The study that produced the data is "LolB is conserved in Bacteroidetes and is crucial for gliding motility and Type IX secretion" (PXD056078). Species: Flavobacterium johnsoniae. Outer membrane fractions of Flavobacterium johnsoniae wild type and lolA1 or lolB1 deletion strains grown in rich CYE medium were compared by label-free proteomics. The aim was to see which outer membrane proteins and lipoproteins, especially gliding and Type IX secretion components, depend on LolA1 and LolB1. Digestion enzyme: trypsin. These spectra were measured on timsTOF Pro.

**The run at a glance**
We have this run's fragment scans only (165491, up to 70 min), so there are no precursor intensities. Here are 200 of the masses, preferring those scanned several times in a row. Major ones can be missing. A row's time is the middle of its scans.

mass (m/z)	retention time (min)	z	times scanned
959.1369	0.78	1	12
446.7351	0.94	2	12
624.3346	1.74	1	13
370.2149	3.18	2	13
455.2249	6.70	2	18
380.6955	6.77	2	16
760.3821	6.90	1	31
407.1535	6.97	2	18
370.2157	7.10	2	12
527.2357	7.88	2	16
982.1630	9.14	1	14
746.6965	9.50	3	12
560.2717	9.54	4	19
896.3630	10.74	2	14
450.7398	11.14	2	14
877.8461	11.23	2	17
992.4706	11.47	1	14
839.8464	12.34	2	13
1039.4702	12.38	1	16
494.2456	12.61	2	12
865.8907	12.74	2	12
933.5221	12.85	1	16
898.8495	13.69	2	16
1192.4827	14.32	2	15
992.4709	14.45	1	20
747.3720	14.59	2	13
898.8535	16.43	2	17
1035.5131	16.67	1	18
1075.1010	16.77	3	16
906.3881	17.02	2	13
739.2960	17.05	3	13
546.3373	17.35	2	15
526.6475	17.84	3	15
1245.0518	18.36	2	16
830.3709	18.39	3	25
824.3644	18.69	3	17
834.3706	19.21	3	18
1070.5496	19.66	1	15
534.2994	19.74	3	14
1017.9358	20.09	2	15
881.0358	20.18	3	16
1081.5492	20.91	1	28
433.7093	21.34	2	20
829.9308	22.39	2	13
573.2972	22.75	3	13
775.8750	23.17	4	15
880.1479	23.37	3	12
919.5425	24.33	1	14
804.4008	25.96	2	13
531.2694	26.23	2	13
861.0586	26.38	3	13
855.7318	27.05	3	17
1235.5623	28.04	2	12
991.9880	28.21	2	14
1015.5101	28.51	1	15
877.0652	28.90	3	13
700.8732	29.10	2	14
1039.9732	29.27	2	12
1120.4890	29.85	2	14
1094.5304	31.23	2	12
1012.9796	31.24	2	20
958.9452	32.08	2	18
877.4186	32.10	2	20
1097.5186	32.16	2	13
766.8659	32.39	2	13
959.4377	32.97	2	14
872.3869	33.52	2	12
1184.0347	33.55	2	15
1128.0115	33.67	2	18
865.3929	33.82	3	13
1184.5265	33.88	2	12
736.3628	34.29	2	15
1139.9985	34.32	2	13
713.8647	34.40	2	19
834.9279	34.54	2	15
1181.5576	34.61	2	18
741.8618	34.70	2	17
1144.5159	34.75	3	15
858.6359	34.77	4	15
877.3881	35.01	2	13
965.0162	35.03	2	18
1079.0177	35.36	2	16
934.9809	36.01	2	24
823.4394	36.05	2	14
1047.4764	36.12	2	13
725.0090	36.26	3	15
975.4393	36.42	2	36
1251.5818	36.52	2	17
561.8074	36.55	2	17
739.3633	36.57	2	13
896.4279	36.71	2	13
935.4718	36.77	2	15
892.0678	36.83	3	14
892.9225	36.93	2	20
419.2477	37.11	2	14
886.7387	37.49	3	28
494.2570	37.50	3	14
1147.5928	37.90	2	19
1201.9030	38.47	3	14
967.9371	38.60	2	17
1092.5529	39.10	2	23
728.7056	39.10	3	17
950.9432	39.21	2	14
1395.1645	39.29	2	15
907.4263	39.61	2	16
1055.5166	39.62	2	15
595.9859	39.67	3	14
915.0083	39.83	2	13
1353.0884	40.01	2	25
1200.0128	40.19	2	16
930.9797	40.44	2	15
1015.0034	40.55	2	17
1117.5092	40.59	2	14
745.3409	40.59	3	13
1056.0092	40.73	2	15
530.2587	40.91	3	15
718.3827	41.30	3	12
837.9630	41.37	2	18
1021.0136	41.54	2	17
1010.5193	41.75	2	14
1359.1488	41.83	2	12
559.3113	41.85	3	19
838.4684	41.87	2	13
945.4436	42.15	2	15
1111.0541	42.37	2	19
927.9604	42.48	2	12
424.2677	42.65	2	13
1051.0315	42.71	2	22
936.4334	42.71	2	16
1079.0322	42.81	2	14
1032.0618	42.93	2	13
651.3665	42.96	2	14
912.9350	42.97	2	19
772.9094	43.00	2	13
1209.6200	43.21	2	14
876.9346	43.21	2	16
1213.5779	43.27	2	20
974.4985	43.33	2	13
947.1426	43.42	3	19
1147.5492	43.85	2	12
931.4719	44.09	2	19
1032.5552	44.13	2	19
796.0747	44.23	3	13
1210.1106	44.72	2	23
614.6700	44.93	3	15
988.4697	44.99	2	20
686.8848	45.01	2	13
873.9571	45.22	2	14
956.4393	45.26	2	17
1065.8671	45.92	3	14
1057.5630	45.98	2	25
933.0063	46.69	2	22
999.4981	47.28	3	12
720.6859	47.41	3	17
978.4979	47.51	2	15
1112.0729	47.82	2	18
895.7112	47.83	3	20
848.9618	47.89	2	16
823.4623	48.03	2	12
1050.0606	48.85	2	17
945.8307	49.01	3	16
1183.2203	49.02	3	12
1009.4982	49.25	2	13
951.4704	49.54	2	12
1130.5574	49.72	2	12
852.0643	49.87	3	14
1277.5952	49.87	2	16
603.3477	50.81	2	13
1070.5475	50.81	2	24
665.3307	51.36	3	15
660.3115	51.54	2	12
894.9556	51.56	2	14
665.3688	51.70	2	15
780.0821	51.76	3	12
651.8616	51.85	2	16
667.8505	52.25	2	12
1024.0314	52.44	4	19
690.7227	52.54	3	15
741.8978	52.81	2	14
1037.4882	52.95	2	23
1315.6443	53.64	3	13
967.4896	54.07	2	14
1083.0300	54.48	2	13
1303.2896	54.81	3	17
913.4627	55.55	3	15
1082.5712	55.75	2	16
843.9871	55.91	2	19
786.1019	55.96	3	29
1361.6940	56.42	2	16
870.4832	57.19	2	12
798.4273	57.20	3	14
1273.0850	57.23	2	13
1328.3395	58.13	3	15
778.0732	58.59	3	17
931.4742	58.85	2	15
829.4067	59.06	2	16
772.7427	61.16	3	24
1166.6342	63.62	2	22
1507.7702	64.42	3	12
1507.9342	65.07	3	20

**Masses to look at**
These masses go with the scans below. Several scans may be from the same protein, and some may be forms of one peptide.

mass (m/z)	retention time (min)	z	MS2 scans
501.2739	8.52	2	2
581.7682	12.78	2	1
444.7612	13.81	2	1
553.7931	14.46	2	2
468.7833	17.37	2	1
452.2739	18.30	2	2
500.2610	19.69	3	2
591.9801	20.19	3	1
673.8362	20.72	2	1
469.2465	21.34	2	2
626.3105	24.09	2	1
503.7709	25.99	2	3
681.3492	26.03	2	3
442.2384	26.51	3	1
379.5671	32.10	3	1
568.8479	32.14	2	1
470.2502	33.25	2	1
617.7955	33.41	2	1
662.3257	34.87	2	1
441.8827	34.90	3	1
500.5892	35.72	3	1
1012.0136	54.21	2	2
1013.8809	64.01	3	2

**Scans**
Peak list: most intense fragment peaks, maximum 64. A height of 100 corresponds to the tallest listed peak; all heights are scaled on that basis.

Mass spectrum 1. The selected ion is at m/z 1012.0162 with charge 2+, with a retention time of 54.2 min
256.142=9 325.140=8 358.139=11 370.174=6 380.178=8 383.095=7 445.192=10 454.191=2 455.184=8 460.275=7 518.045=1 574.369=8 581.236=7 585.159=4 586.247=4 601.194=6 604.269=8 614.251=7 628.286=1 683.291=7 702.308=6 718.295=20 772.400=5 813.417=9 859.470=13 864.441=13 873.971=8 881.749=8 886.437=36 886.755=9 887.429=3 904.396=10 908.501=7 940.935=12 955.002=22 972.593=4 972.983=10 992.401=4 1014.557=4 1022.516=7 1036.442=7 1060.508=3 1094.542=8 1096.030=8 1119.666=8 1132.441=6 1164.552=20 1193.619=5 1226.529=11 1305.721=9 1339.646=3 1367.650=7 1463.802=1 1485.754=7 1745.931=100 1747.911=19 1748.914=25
Annotation:
b3-NH3 358.139
PGTN internal 370.174
y4 460.275
b8 904.396
y17++ 955.002
b10 1164.552
y11 1305.721
y16 1745.931
Interpretation: NYPGTNAWFITANLEALK, very likely, 90%

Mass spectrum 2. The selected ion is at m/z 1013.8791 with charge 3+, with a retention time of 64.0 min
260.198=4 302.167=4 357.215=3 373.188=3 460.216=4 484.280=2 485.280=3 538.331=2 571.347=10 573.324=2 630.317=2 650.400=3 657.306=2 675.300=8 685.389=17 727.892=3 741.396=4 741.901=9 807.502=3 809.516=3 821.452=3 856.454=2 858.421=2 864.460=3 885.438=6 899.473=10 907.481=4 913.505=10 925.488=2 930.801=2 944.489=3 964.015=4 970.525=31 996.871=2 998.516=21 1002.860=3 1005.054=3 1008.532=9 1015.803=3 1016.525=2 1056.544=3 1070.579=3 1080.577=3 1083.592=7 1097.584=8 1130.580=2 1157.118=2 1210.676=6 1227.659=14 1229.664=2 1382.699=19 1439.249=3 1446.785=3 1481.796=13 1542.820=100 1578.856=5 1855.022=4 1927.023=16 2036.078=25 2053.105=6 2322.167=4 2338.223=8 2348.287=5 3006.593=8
Annotation:
y5-H2O++ 302.167
b3 357.215
b5 571.347
b6 685.389
y16++ 864.460
b17++ 913.505
b18++ 970.525
y10-NH3 1083.592
y22-NH3 2338.223
Interpretation: VEKTLNTVEGIQAEVTLNPPLATITMEK, toss-up, 60%

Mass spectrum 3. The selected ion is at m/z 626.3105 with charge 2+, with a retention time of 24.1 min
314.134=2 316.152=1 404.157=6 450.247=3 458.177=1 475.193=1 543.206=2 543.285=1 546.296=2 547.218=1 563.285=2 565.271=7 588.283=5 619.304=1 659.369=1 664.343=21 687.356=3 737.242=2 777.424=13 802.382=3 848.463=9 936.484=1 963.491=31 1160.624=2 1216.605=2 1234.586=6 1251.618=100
Annotation:
b3 404.157
y3 450.247
b4-NH3 458.177
b4 475.193
y9++ 546.296
y4 565.271
b5 588.283
y5 664.343
b6 687.356
y6 777.424
b7 802.382
y7 848.463
y8 963.491
parent 1251.618
Interpretation: C(cam)KDAIVDQFR, near certain, 99%

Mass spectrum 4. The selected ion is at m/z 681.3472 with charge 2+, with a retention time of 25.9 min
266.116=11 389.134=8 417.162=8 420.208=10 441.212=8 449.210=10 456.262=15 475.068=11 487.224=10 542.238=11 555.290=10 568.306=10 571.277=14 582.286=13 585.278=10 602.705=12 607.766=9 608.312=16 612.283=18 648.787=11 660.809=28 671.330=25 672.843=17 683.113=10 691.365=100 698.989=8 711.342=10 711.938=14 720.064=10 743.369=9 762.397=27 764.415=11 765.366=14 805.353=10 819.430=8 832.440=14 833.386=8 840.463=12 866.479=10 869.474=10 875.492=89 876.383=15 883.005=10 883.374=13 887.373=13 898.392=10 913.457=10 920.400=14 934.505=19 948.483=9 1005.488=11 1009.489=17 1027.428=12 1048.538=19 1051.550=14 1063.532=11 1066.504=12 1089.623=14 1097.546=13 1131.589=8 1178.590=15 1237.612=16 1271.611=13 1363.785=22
Annotation:
y4 420.208
b5 487.224
b6-H2O 582.286
b7 671.330
parent-NH3++ 672.843
y7 691.365
b8-NH3 711.342
y8 762.397
y9 875.492
Interpretation: TGDNVIAGTIN(deam)GTK, toss-up, 60%

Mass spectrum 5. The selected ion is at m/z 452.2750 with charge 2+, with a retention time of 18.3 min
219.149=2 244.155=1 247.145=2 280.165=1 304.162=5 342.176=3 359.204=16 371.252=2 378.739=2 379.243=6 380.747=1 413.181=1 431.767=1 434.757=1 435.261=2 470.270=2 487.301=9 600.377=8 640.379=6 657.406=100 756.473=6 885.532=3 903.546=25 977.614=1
Annotation:
a2 219.149
y4++ 244.155
b2 247.145
b3 304.162
y3-NH3 342.176
y3 359.204
y7++ 378.739
y4-NH3 470.270
y4 487.301
y5 600.377
y6-NH3 640.379
y6 657.406
y7 756.473
parent 903.546
Interpretation: FVGLKPSR, near certain, 99%

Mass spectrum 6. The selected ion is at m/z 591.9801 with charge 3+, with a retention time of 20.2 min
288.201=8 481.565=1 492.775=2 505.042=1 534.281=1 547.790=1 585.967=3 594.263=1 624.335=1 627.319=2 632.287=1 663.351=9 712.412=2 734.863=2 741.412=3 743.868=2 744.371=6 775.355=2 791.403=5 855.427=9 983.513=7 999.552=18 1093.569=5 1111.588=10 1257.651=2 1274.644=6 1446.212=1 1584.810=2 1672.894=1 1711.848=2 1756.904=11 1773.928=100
Annotation:
y2 288.201
b10-NH3++ 547.790
parent-H2O+++ 585.967
b6 627.319
y5 663.351
b13-H2O++ 734.863
b13++ 743.868
y6 791.403
b8 855.427
b9 983.513
b10-H2O 1093.569
b10 1111.588
b11 1274.644
y14 1672.894
parent 1773.928
Interpretation: TGQRPSIDKQYPDLR, near certain, 99%

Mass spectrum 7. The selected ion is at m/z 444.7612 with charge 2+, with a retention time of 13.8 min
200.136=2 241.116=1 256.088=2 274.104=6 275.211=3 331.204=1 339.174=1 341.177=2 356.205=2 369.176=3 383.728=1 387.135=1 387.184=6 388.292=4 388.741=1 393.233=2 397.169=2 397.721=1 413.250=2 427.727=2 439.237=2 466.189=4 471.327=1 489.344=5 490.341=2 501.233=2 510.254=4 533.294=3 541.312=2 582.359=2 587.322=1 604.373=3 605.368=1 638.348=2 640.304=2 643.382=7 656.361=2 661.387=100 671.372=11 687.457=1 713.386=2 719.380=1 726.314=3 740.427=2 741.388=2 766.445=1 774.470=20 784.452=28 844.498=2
Annotation:
a2 200.136
GDT internal 274.104
y2 275.211
y6++ 331.204
y3 388.292
y4-H2O 471.327
y4 489.344
b5 501.233
y5 604.373
y6-H2O 643.382
y6 661.387
y7 774.470
Interpretation: NIGDTLKK, near certain, 99%

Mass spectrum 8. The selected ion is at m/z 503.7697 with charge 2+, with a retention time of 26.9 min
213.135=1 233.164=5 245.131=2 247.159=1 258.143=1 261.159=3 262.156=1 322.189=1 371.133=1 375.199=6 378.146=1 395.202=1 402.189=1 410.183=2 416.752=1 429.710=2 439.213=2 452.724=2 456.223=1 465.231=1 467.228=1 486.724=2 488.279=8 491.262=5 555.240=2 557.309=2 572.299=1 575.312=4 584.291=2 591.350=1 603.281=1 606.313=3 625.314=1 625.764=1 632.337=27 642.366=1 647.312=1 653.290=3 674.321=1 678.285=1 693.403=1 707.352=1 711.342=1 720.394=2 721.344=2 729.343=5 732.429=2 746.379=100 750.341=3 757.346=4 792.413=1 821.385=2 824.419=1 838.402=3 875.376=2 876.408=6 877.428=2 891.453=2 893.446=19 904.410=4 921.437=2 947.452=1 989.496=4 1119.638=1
Annotation:
a2 233.164
GSL internal 258.143
b2 261.159
b3 375.199
y4 488.279
y5-H2O 557.309
y5 575.312
b6 632.337
y7-NH3 729.343
y7 746.379
y8-NH3 876.408
y8 893.446
Interpretation: LFNGSLEAR, near certain, 99%

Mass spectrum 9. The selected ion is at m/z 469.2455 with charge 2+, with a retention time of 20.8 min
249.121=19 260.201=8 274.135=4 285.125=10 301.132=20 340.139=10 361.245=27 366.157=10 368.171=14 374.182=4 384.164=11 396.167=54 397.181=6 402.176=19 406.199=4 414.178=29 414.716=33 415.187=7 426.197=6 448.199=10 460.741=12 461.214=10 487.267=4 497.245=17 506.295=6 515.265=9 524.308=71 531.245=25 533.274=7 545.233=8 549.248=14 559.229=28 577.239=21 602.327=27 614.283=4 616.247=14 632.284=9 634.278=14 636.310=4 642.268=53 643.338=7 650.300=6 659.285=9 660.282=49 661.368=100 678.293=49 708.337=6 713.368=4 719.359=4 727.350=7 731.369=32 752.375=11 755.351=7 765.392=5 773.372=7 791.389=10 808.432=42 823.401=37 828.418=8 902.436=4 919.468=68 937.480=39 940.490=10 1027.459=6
Annotation:
a2 249.121
y2 260.201
HY internal 301.132
y3 361.245
HYT-H2O internal 384.164
b3-H2O 396.167
HYT internal 402.176
b3 414.178
FHY internal 448.199
y4-H2O 506.295
HYTI internal 515.265
y4 524.308
a4 549.248
b4-H2O 559.229
b4 577.239
b5-H2O 660.282
y5 661.368
b5 678.293
b6-H2O 773.372
y6 808.432
parent 937.480
Interpretation: EFHYTIK, near certain, 99%

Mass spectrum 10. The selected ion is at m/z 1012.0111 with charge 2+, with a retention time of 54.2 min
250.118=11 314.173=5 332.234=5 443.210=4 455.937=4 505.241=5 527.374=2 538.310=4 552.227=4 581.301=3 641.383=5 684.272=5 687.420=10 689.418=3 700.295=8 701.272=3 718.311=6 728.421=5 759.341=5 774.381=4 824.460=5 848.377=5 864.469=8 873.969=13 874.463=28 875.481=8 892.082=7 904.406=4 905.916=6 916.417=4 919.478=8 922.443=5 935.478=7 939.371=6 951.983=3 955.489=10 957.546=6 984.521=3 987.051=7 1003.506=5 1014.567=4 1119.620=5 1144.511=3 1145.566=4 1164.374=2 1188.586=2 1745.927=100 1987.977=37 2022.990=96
Annotation:
a2 250.118
LEA internal 314.173
b7-H2O 700.295
b7 718.311
y16-H2O++ 864.469
b8 904.406
parent-NH3++ 1003.506
y10 1119.620
y16 1745.927
Interpretation: NYPGTNAWFITANLEALK, toss-up, 60%

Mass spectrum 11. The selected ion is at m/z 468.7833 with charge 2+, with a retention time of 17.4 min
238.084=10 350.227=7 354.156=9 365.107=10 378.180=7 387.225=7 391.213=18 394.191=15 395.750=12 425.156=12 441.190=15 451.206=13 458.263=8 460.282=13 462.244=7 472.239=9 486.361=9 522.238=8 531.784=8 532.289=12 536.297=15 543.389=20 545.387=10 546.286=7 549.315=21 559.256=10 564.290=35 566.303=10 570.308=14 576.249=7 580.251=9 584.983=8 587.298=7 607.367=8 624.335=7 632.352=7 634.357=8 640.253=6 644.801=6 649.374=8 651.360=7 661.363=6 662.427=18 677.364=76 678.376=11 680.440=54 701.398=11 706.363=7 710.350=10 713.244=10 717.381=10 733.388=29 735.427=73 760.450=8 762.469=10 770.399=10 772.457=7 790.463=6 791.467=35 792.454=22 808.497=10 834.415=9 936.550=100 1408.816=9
Annotation:
b8-NH3++ 387.225
b4 394.191
b5 451.206
y4 486.361
a6 536.297
y5 543.389
b6-H2O 546.286
b6 564.290
b7 677.364
y6 680.440
a8 762.469
b8-H2O 772.457
b8 790.463
y7-NH3 791.467
y7 808.497
Interpretation: GAQHGILIK, near certain, 99%

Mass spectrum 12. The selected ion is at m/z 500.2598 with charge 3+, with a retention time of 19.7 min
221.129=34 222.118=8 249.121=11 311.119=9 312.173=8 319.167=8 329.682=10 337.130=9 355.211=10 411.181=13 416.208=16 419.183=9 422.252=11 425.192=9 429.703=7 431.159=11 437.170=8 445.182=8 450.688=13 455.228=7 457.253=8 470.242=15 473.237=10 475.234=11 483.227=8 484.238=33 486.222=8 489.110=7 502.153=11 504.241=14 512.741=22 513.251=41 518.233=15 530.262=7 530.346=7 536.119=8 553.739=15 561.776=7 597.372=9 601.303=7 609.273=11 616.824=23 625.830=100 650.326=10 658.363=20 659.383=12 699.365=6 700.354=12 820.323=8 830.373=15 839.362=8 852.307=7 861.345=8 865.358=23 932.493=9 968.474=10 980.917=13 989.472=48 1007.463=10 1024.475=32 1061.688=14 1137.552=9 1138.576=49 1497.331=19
Annotation:
a2 221.129
b2 249.121
y3 319.167
y7++ 329.682
y4 416.208
y5-H2O 455.228
y5 473.237
y10-H2O++ 475.234
y10++ 484.238
y11++ 512.741
y13-H2O++ 616.824
y13++ 625.830
y7 658.363
y14++ 699.365
y11-NH3 1007.463
y11 1024.475
y12 1137.552
Interpretation: TFLIGHGDGKGPGDK, near certain, 99%

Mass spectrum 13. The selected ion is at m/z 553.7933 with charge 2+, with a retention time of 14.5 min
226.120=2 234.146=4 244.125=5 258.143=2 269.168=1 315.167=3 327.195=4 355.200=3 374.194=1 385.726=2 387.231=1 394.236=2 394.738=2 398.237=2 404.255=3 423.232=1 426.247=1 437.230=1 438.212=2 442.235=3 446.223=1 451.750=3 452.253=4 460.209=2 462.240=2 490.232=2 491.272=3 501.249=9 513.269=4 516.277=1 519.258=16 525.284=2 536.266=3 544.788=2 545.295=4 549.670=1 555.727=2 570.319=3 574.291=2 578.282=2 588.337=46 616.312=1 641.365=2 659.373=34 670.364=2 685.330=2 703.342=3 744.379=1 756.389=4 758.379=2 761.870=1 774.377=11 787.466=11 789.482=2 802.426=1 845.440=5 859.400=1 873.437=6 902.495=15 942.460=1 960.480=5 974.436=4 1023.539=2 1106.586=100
Annotation:
y2 234.146
SAV internal 258.143
DKA internal 315.167
PSAV internal 355.200
y8-NH3++ 385.726
y4-NH3 387.231
y8++ 394.236
y4 404.255
b9++ 437.230
y9++ 451.750
b5-H2O 501.249
y10-H2O++ 516.277
b5 519.258
y10++ 525.284
parent-H2O++ 544.788
y6-H2O 570.319
y6 588.337
b6 616.312
y7-H2O 641.365
y7 659.373
b7-H2O 685.330
b7 703.342
b8 774.377
y8 787.466
b9 873.437
y9 902.495
b10-H2O 942.460
b10 960.480
parent 1106.586
Interpretation: GFDKAPSAVSK, near certain, 99%

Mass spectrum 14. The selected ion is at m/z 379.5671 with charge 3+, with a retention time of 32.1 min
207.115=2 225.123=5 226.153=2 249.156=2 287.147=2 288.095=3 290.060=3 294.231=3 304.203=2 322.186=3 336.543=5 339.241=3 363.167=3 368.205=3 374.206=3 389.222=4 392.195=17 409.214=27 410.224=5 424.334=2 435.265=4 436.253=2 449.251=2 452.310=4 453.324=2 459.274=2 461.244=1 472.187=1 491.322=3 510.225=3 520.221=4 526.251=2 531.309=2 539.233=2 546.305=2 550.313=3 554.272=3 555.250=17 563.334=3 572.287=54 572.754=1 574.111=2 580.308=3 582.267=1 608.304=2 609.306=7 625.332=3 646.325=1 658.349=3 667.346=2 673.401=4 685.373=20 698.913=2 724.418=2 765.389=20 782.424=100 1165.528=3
Annotation:
y2 322.186
LKP internal 339.241
y3-NH3 392.195
y3 409.214
PIYS internal 461.244
y4-H2O 554.272
y4-NH3 555.250
y4 572.287
y5-H2O 667.346
y5 685.373
y6-NH3 765.389
y6 782.424
Interpretation: ILKPIYSFR, near certain, 99%

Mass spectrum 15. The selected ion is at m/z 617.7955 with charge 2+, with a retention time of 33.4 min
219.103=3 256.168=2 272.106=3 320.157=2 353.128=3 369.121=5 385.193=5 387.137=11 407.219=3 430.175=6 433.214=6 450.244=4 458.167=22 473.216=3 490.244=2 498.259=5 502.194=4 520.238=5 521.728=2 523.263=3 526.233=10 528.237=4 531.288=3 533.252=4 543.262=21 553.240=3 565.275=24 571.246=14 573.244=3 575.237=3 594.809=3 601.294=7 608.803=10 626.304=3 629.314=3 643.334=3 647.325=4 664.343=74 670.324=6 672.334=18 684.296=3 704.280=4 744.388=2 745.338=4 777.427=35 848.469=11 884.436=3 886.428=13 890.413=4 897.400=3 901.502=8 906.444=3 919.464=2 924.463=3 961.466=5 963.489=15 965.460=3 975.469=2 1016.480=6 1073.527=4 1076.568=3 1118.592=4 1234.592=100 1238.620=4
Compared with scan 3, this peptide measures about 17.03 Da lighter. Shared peaks include that scan's y3, y4, y5, y6, y7 and y8. Shifted by that mass: that scan's b3 to 387.137, b4 to 458.167, b5 to 571.246, b6 to 670.324.
Annotation:
b2 272.106
b3-H2O 369.121
b3 387.137
a4 430.175
y3-NH3 433.214
y3 450.244
b4 458.167
b9-H2O++ 521.728
a5 543.262
b5-H2O 553.240
y4 565.275
b5 571.246
parent-H2O++ 608.803
y5-NH3 647.325
y5 664.343
b6 670.324
y6 777.427
y7 848.469
y8 963.489
parent 1234.592
Interpretation: C(pyrocam)KDAIVDQFR, likely, 75%

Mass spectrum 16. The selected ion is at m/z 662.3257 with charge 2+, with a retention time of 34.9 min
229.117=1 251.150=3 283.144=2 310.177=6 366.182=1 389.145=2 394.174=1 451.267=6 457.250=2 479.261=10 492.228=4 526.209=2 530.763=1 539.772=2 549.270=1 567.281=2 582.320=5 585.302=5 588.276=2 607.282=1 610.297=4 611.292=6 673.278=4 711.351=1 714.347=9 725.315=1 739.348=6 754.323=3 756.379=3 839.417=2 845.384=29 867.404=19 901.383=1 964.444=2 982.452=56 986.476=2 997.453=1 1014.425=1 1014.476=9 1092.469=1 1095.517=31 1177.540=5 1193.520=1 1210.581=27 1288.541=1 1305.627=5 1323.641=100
Annotation:
b2 229.117
IH internal 251.150
y2 310.177
a4 451.267
y3 457.250
b4 479.261
HMEQ internal 526.209
y4 585.302
b5 610.297
a6 711.351
y5 714.347
b6 739.348
y6 845.384
b7 867.404
y7-H2O 964.444
y7 982.452
a8 986.476
b8-NH3 997.453
b8 1014.476
y8 1095.517
b9 1177.540
y9-NH3 1193.520
parent 1323.641
Interpretation: LDIHMEQFYK, near certain, 99%

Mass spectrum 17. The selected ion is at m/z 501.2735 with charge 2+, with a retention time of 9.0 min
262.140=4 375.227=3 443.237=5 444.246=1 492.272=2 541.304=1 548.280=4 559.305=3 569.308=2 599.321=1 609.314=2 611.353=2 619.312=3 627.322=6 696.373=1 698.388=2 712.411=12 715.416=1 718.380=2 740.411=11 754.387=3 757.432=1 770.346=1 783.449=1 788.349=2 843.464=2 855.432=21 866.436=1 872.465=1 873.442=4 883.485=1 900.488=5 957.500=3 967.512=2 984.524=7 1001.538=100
Compared with scan 6, this peptide measures about 772.39 Da lighter. Shared peaks include scan 6's b6 and b8. Shifted by that mass: that scan's y14 to 900.488 (y8 here).
Annotation:
y2 262.140
y3 375.227
b4 443.237
y4-H2O 444.246
parent-H2O++ 492.272
y5-H2O 541.304
y5 559.305
b6-H2O 609.314
b6 627.322
y6-NH3 698.388
a7 712.411
y6 715.416
b7 740.411
y7 843.464
b8 855.432
y8 900.488
parent 1001.538
Interpretation: TGQRPSIDK, near certain, 99%

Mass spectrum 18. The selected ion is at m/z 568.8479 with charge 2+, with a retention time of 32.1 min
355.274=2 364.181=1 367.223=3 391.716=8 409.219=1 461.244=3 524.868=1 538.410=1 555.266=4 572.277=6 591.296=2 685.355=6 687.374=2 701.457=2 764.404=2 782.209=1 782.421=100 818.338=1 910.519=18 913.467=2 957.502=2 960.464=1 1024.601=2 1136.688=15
The same neutral mass as scan 14, at another charge and at about the same time. Recurring here: scan 14's y3, y4 and y6.
Annotation:
b3 355.274
y6++ 391.716
y3 409.219
PIYS internal 461.244
y4-NH3 555.266
y4 572.277
y5 685.355
y6-H2O 764.404
y6 782.421
y7 910.519
parent 1136.688
Interpretation: ILKPIYSFR, near certain, 99%

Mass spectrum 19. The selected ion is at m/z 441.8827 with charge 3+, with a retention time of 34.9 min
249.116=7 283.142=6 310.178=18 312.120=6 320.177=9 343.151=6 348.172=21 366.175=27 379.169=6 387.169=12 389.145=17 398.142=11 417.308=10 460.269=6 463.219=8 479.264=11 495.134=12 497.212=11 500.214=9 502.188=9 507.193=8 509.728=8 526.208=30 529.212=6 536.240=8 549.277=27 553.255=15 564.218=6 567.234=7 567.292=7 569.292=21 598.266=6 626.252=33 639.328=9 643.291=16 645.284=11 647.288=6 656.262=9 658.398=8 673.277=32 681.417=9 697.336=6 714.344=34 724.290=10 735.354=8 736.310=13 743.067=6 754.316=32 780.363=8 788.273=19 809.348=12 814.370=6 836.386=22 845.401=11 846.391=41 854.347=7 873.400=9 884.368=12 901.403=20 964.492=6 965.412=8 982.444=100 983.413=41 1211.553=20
The same neutral mass as scan 16, in a different charge state and at about the same time. Shared peaks include that scan's b4, y2, y5, y6 and y7.
Annotation:
y2 310.178
b4 479.264
y4-H2O 567.292
y5-NH3 697.336
y5 714.344
y6 845.401
y7-NH3 965.412
y7 982.444
Interpretation: LDIHMEQFYK, very likely, 90%

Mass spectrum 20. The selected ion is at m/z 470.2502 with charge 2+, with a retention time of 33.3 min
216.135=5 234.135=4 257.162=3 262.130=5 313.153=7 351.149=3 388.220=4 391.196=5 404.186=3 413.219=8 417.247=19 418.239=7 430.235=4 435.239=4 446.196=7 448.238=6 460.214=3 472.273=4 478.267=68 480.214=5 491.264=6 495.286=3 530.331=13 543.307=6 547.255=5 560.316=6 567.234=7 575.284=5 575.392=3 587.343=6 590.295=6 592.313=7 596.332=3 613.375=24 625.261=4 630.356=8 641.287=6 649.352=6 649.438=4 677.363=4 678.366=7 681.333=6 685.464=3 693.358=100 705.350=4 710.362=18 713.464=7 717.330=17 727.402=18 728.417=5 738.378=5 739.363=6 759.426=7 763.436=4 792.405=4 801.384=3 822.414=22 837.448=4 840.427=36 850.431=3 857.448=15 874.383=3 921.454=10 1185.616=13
Annotation:
y2-H2O 216.135
TNP internal 313.153
y4 478.267
y5-NH3 575.284
y5 592.313
y6 693.358
y7-H2O 822.414
y7 840.427
Interpretation: VFTNPFSK, near certain, 99%

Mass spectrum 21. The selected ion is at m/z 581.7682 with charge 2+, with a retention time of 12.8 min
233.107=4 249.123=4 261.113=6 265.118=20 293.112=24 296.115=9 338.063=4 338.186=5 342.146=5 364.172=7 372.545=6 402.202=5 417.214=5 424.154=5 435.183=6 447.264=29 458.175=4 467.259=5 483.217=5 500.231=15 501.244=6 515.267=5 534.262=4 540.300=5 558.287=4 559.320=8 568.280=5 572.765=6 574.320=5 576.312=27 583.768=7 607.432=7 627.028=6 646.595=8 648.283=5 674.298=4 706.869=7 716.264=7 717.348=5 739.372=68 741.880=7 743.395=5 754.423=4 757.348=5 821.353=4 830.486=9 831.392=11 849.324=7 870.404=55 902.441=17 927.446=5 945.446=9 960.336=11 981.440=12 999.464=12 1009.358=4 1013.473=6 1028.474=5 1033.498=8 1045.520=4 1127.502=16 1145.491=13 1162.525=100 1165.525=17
Annotation:
a2 265.118
b2 293.112
b3 424.154
y4 447.264
y8++ 500.231
parent-H2O++ 572.765
y5 576.312
b5 716.264
y6 739.372
y7 870.404
y8-H2O 981.440
y8 999.464
parent 1162.525
Interpretation: YEMYEGSKR, near certain, 99%

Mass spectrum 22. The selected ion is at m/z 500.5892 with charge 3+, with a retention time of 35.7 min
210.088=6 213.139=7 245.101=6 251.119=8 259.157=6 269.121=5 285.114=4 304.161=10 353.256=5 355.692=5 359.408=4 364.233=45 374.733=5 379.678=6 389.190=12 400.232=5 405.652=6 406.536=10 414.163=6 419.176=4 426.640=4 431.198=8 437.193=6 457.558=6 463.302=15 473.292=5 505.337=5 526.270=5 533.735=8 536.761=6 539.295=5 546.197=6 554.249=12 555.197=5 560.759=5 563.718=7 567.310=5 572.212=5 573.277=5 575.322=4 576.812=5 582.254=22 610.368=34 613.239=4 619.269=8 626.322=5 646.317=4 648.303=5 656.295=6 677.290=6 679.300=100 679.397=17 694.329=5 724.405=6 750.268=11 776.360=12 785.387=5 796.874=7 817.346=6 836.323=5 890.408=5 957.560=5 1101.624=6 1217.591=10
Annotation:
y2 304.161
b3 364.233
y6-H2O++ 379.678
y7-NH3++ 437.193
b4 463.302
y4 582.254
b5 610.368
y5 679.300
b6 724.405
y6 776.360
y7 890.408
Interpretation: LHIVFNPPYDER, near certain, 99%

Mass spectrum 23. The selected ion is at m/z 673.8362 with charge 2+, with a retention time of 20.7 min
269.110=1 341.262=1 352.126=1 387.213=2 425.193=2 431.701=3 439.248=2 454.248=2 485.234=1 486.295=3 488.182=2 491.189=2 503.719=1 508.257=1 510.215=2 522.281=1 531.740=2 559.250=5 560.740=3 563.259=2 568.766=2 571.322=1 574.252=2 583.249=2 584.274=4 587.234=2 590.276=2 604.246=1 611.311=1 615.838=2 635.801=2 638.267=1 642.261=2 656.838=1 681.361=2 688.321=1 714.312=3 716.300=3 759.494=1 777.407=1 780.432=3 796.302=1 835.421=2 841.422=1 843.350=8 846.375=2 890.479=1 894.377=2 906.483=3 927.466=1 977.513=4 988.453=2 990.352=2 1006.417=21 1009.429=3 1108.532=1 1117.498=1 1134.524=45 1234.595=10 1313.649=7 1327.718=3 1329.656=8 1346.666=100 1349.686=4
Annotation:
y8++ 503.719
y9-NH3++ 559.250
y6 714.312
y7 843.350
b7 927.466
y8 1006.417
y9-NH3 1117.498
y9 1134.524
parent 1346.666
Interpretation: LVKYEMYEGSK, near certain, 99%

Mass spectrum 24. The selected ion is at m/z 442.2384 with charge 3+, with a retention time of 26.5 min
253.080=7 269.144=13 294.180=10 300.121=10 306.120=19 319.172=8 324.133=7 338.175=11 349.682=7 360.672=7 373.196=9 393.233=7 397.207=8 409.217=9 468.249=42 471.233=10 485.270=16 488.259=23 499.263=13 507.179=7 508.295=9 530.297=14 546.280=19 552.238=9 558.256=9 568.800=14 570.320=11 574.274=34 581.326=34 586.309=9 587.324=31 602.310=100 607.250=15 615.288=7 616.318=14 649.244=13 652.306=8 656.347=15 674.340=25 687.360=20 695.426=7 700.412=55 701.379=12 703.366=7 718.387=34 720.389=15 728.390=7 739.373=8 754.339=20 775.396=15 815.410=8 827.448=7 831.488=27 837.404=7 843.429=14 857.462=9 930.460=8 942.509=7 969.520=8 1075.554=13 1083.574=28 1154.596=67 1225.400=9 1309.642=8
Annotation:
y2 294.180
ADH internal 324.133
y4 468.249
y10-H2O++ 568.800
y5 581.326
y6 718.387
y7 831.488
b8 857.462
y9 1083.574
y10 1154.596
Interpretation: AVADHLHLSSFK, near certain, 99%

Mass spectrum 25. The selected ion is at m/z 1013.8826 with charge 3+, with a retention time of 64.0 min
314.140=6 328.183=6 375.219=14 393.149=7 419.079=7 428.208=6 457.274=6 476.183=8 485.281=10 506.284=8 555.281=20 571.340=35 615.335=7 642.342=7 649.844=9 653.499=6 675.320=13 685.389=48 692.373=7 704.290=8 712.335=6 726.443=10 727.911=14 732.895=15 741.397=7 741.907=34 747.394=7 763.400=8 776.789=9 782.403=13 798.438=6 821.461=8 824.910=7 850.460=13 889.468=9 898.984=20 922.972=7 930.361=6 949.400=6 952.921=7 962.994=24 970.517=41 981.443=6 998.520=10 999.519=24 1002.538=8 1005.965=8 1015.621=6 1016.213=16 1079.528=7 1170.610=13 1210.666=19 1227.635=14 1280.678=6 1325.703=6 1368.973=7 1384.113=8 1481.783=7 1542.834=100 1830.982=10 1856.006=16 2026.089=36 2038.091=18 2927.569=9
Annotation:
KTLN internal 457.274
b5 571.340
b6 685.389
b13++ 692.373
y8-NH3 889.468
b18++ 970.517
y17 1856.006
y19 2026.089
Interpretation: VEKTLNTVEGIQAEVTLNPPLATITMEK, toss-up, 60%; or NFVLKPFDVINVRRMAVYEKPEM(ox)VK picked at isotope +1, long shot, 5%

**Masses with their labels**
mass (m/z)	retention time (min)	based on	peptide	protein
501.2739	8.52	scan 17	TGQRPSIDK	Putative N6-adenine-specific DNA methylase (A0A1M7BIS7)
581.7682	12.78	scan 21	YEMYEGSKR	Putative N6-adenine-specific DNA methylase (A0A1M7BIS7)
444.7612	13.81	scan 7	NIGDTLKK	Putative N6-adenine-specific DNA methylase (A0A1M7BIS7)
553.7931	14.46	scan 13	GFDKAPSAVSK	Putative N6-adenine-specific DNA methylase (A0A1M7BIS7)
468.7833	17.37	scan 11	GAQHGILIK	Cu2+-exporting ATPase (A0A1M5KQH5)
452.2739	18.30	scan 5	FVGLKPSR	Putative N6-adenine-specific DNA methylase (A0A1M7BIS7)
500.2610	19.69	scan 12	TFLIGHGDGKGPGDK	UDP-2,3-diacylglucosamine hydrolase (A0A1M5TG52)
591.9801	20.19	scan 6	TGQRPSIDKQYPDLR	Putative N6-adenine-specific DNA methylase (A0A1M7BIS7)
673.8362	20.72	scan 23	LVKYEMYEGSK	Putative N6-adenine-specific DNA methylase (A0A1M7BIS7)
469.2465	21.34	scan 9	EFHYTIK	Putative N6-adenine-specific DNA methylase (A0A1M7BIS7)
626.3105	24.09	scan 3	C(cam)KDAIVDQFR	Putative N6-adenine-specific DNA methylase (A0A1M7BIS7)
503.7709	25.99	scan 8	LFNGSLEAR	Putative N6-adenine-specific DNA methylase (A0A1M7BIS7)
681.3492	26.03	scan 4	TGDNVIAGTIN(deam)GTK (uncertain)	Cu2+-exporting ATPase (A0A1M5KQH5), if the peptide is right
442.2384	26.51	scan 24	AVADHLHLSSFK	Cu2+-exporting ATPase (A0A1M5KQH5)
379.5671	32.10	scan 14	ILKPIYSFR	Putative N6-adenine-specific DNA methylase (A0A1M7BIS7)
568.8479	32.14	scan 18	ILKPIYSFR	Putative N6-adenine-specific DNA methylase (A0A1M7BIS7)
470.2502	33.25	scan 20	VFTNPFSK	UDP-2,3-diacylglucosamine hydrolase (A0A1M5TG52)
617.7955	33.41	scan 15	C(pyrocam)KDAIVDQFR (uncertain)	Putative N6-adenine-specific DNA methylase (A0A1M7BIS7), if the peptide is right
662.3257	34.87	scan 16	LDIHMEQFYK	Putative N6-adenine-specific DNA methylase (A0A1M7BIS7)
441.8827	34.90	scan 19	LDIHMEQFYK	Putative N6-adenine-specific DNA methylase (A0A1M7BIS7)
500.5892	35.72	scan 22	LHIVFNPPYDER	Putative N6-adenine-specific DNA methylase (A0A1M7BIS7)
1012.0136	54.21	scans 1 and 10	NYPGTNAWFITANLEALK	Putative N6-adenine-specific DNA methylase (A0A1M7BIS7)
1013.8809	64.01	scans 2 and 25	VEKTLNTVEGIQAEVTLNPPLATITMEK (uncertain)	a variant or close relative of Cu2+-exporting ATPase (A0A1M5KQH5), if the peptide is right

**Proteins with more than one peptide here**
- Scans 1, 3, 5, 6, 7, 8, 9, 13, 14, 16, 17, 18, 19, 21, 22 and 23: 14 peptides of Putative N6-adenine-specific DNA methylase (SAMN05444388_105241, A0A1M7BIS7). These scans cover residues 60-68, 115-124, 127-141, 252-269, 301-356 and 360-380 of its 387 residues. Scans 10 and 15 may belong here too.
- Scans 11 and 24: 2 peptides of Cu2+-exporting ATPase (SAMN05444388_103172, A0A1M5KQH5). These scans cover residues 501-509 and 687-698 of its 837 residues. Scans 2, 4 and 25 may belong here too.
- Scans 12 and 20: 2 peptides of UDP-2,3-diacylglucosamine hydrolase (SAMN05444388_111116, A0A1M5TG52). These scans cover residues 115-129 and 137-144 of its 247 residues.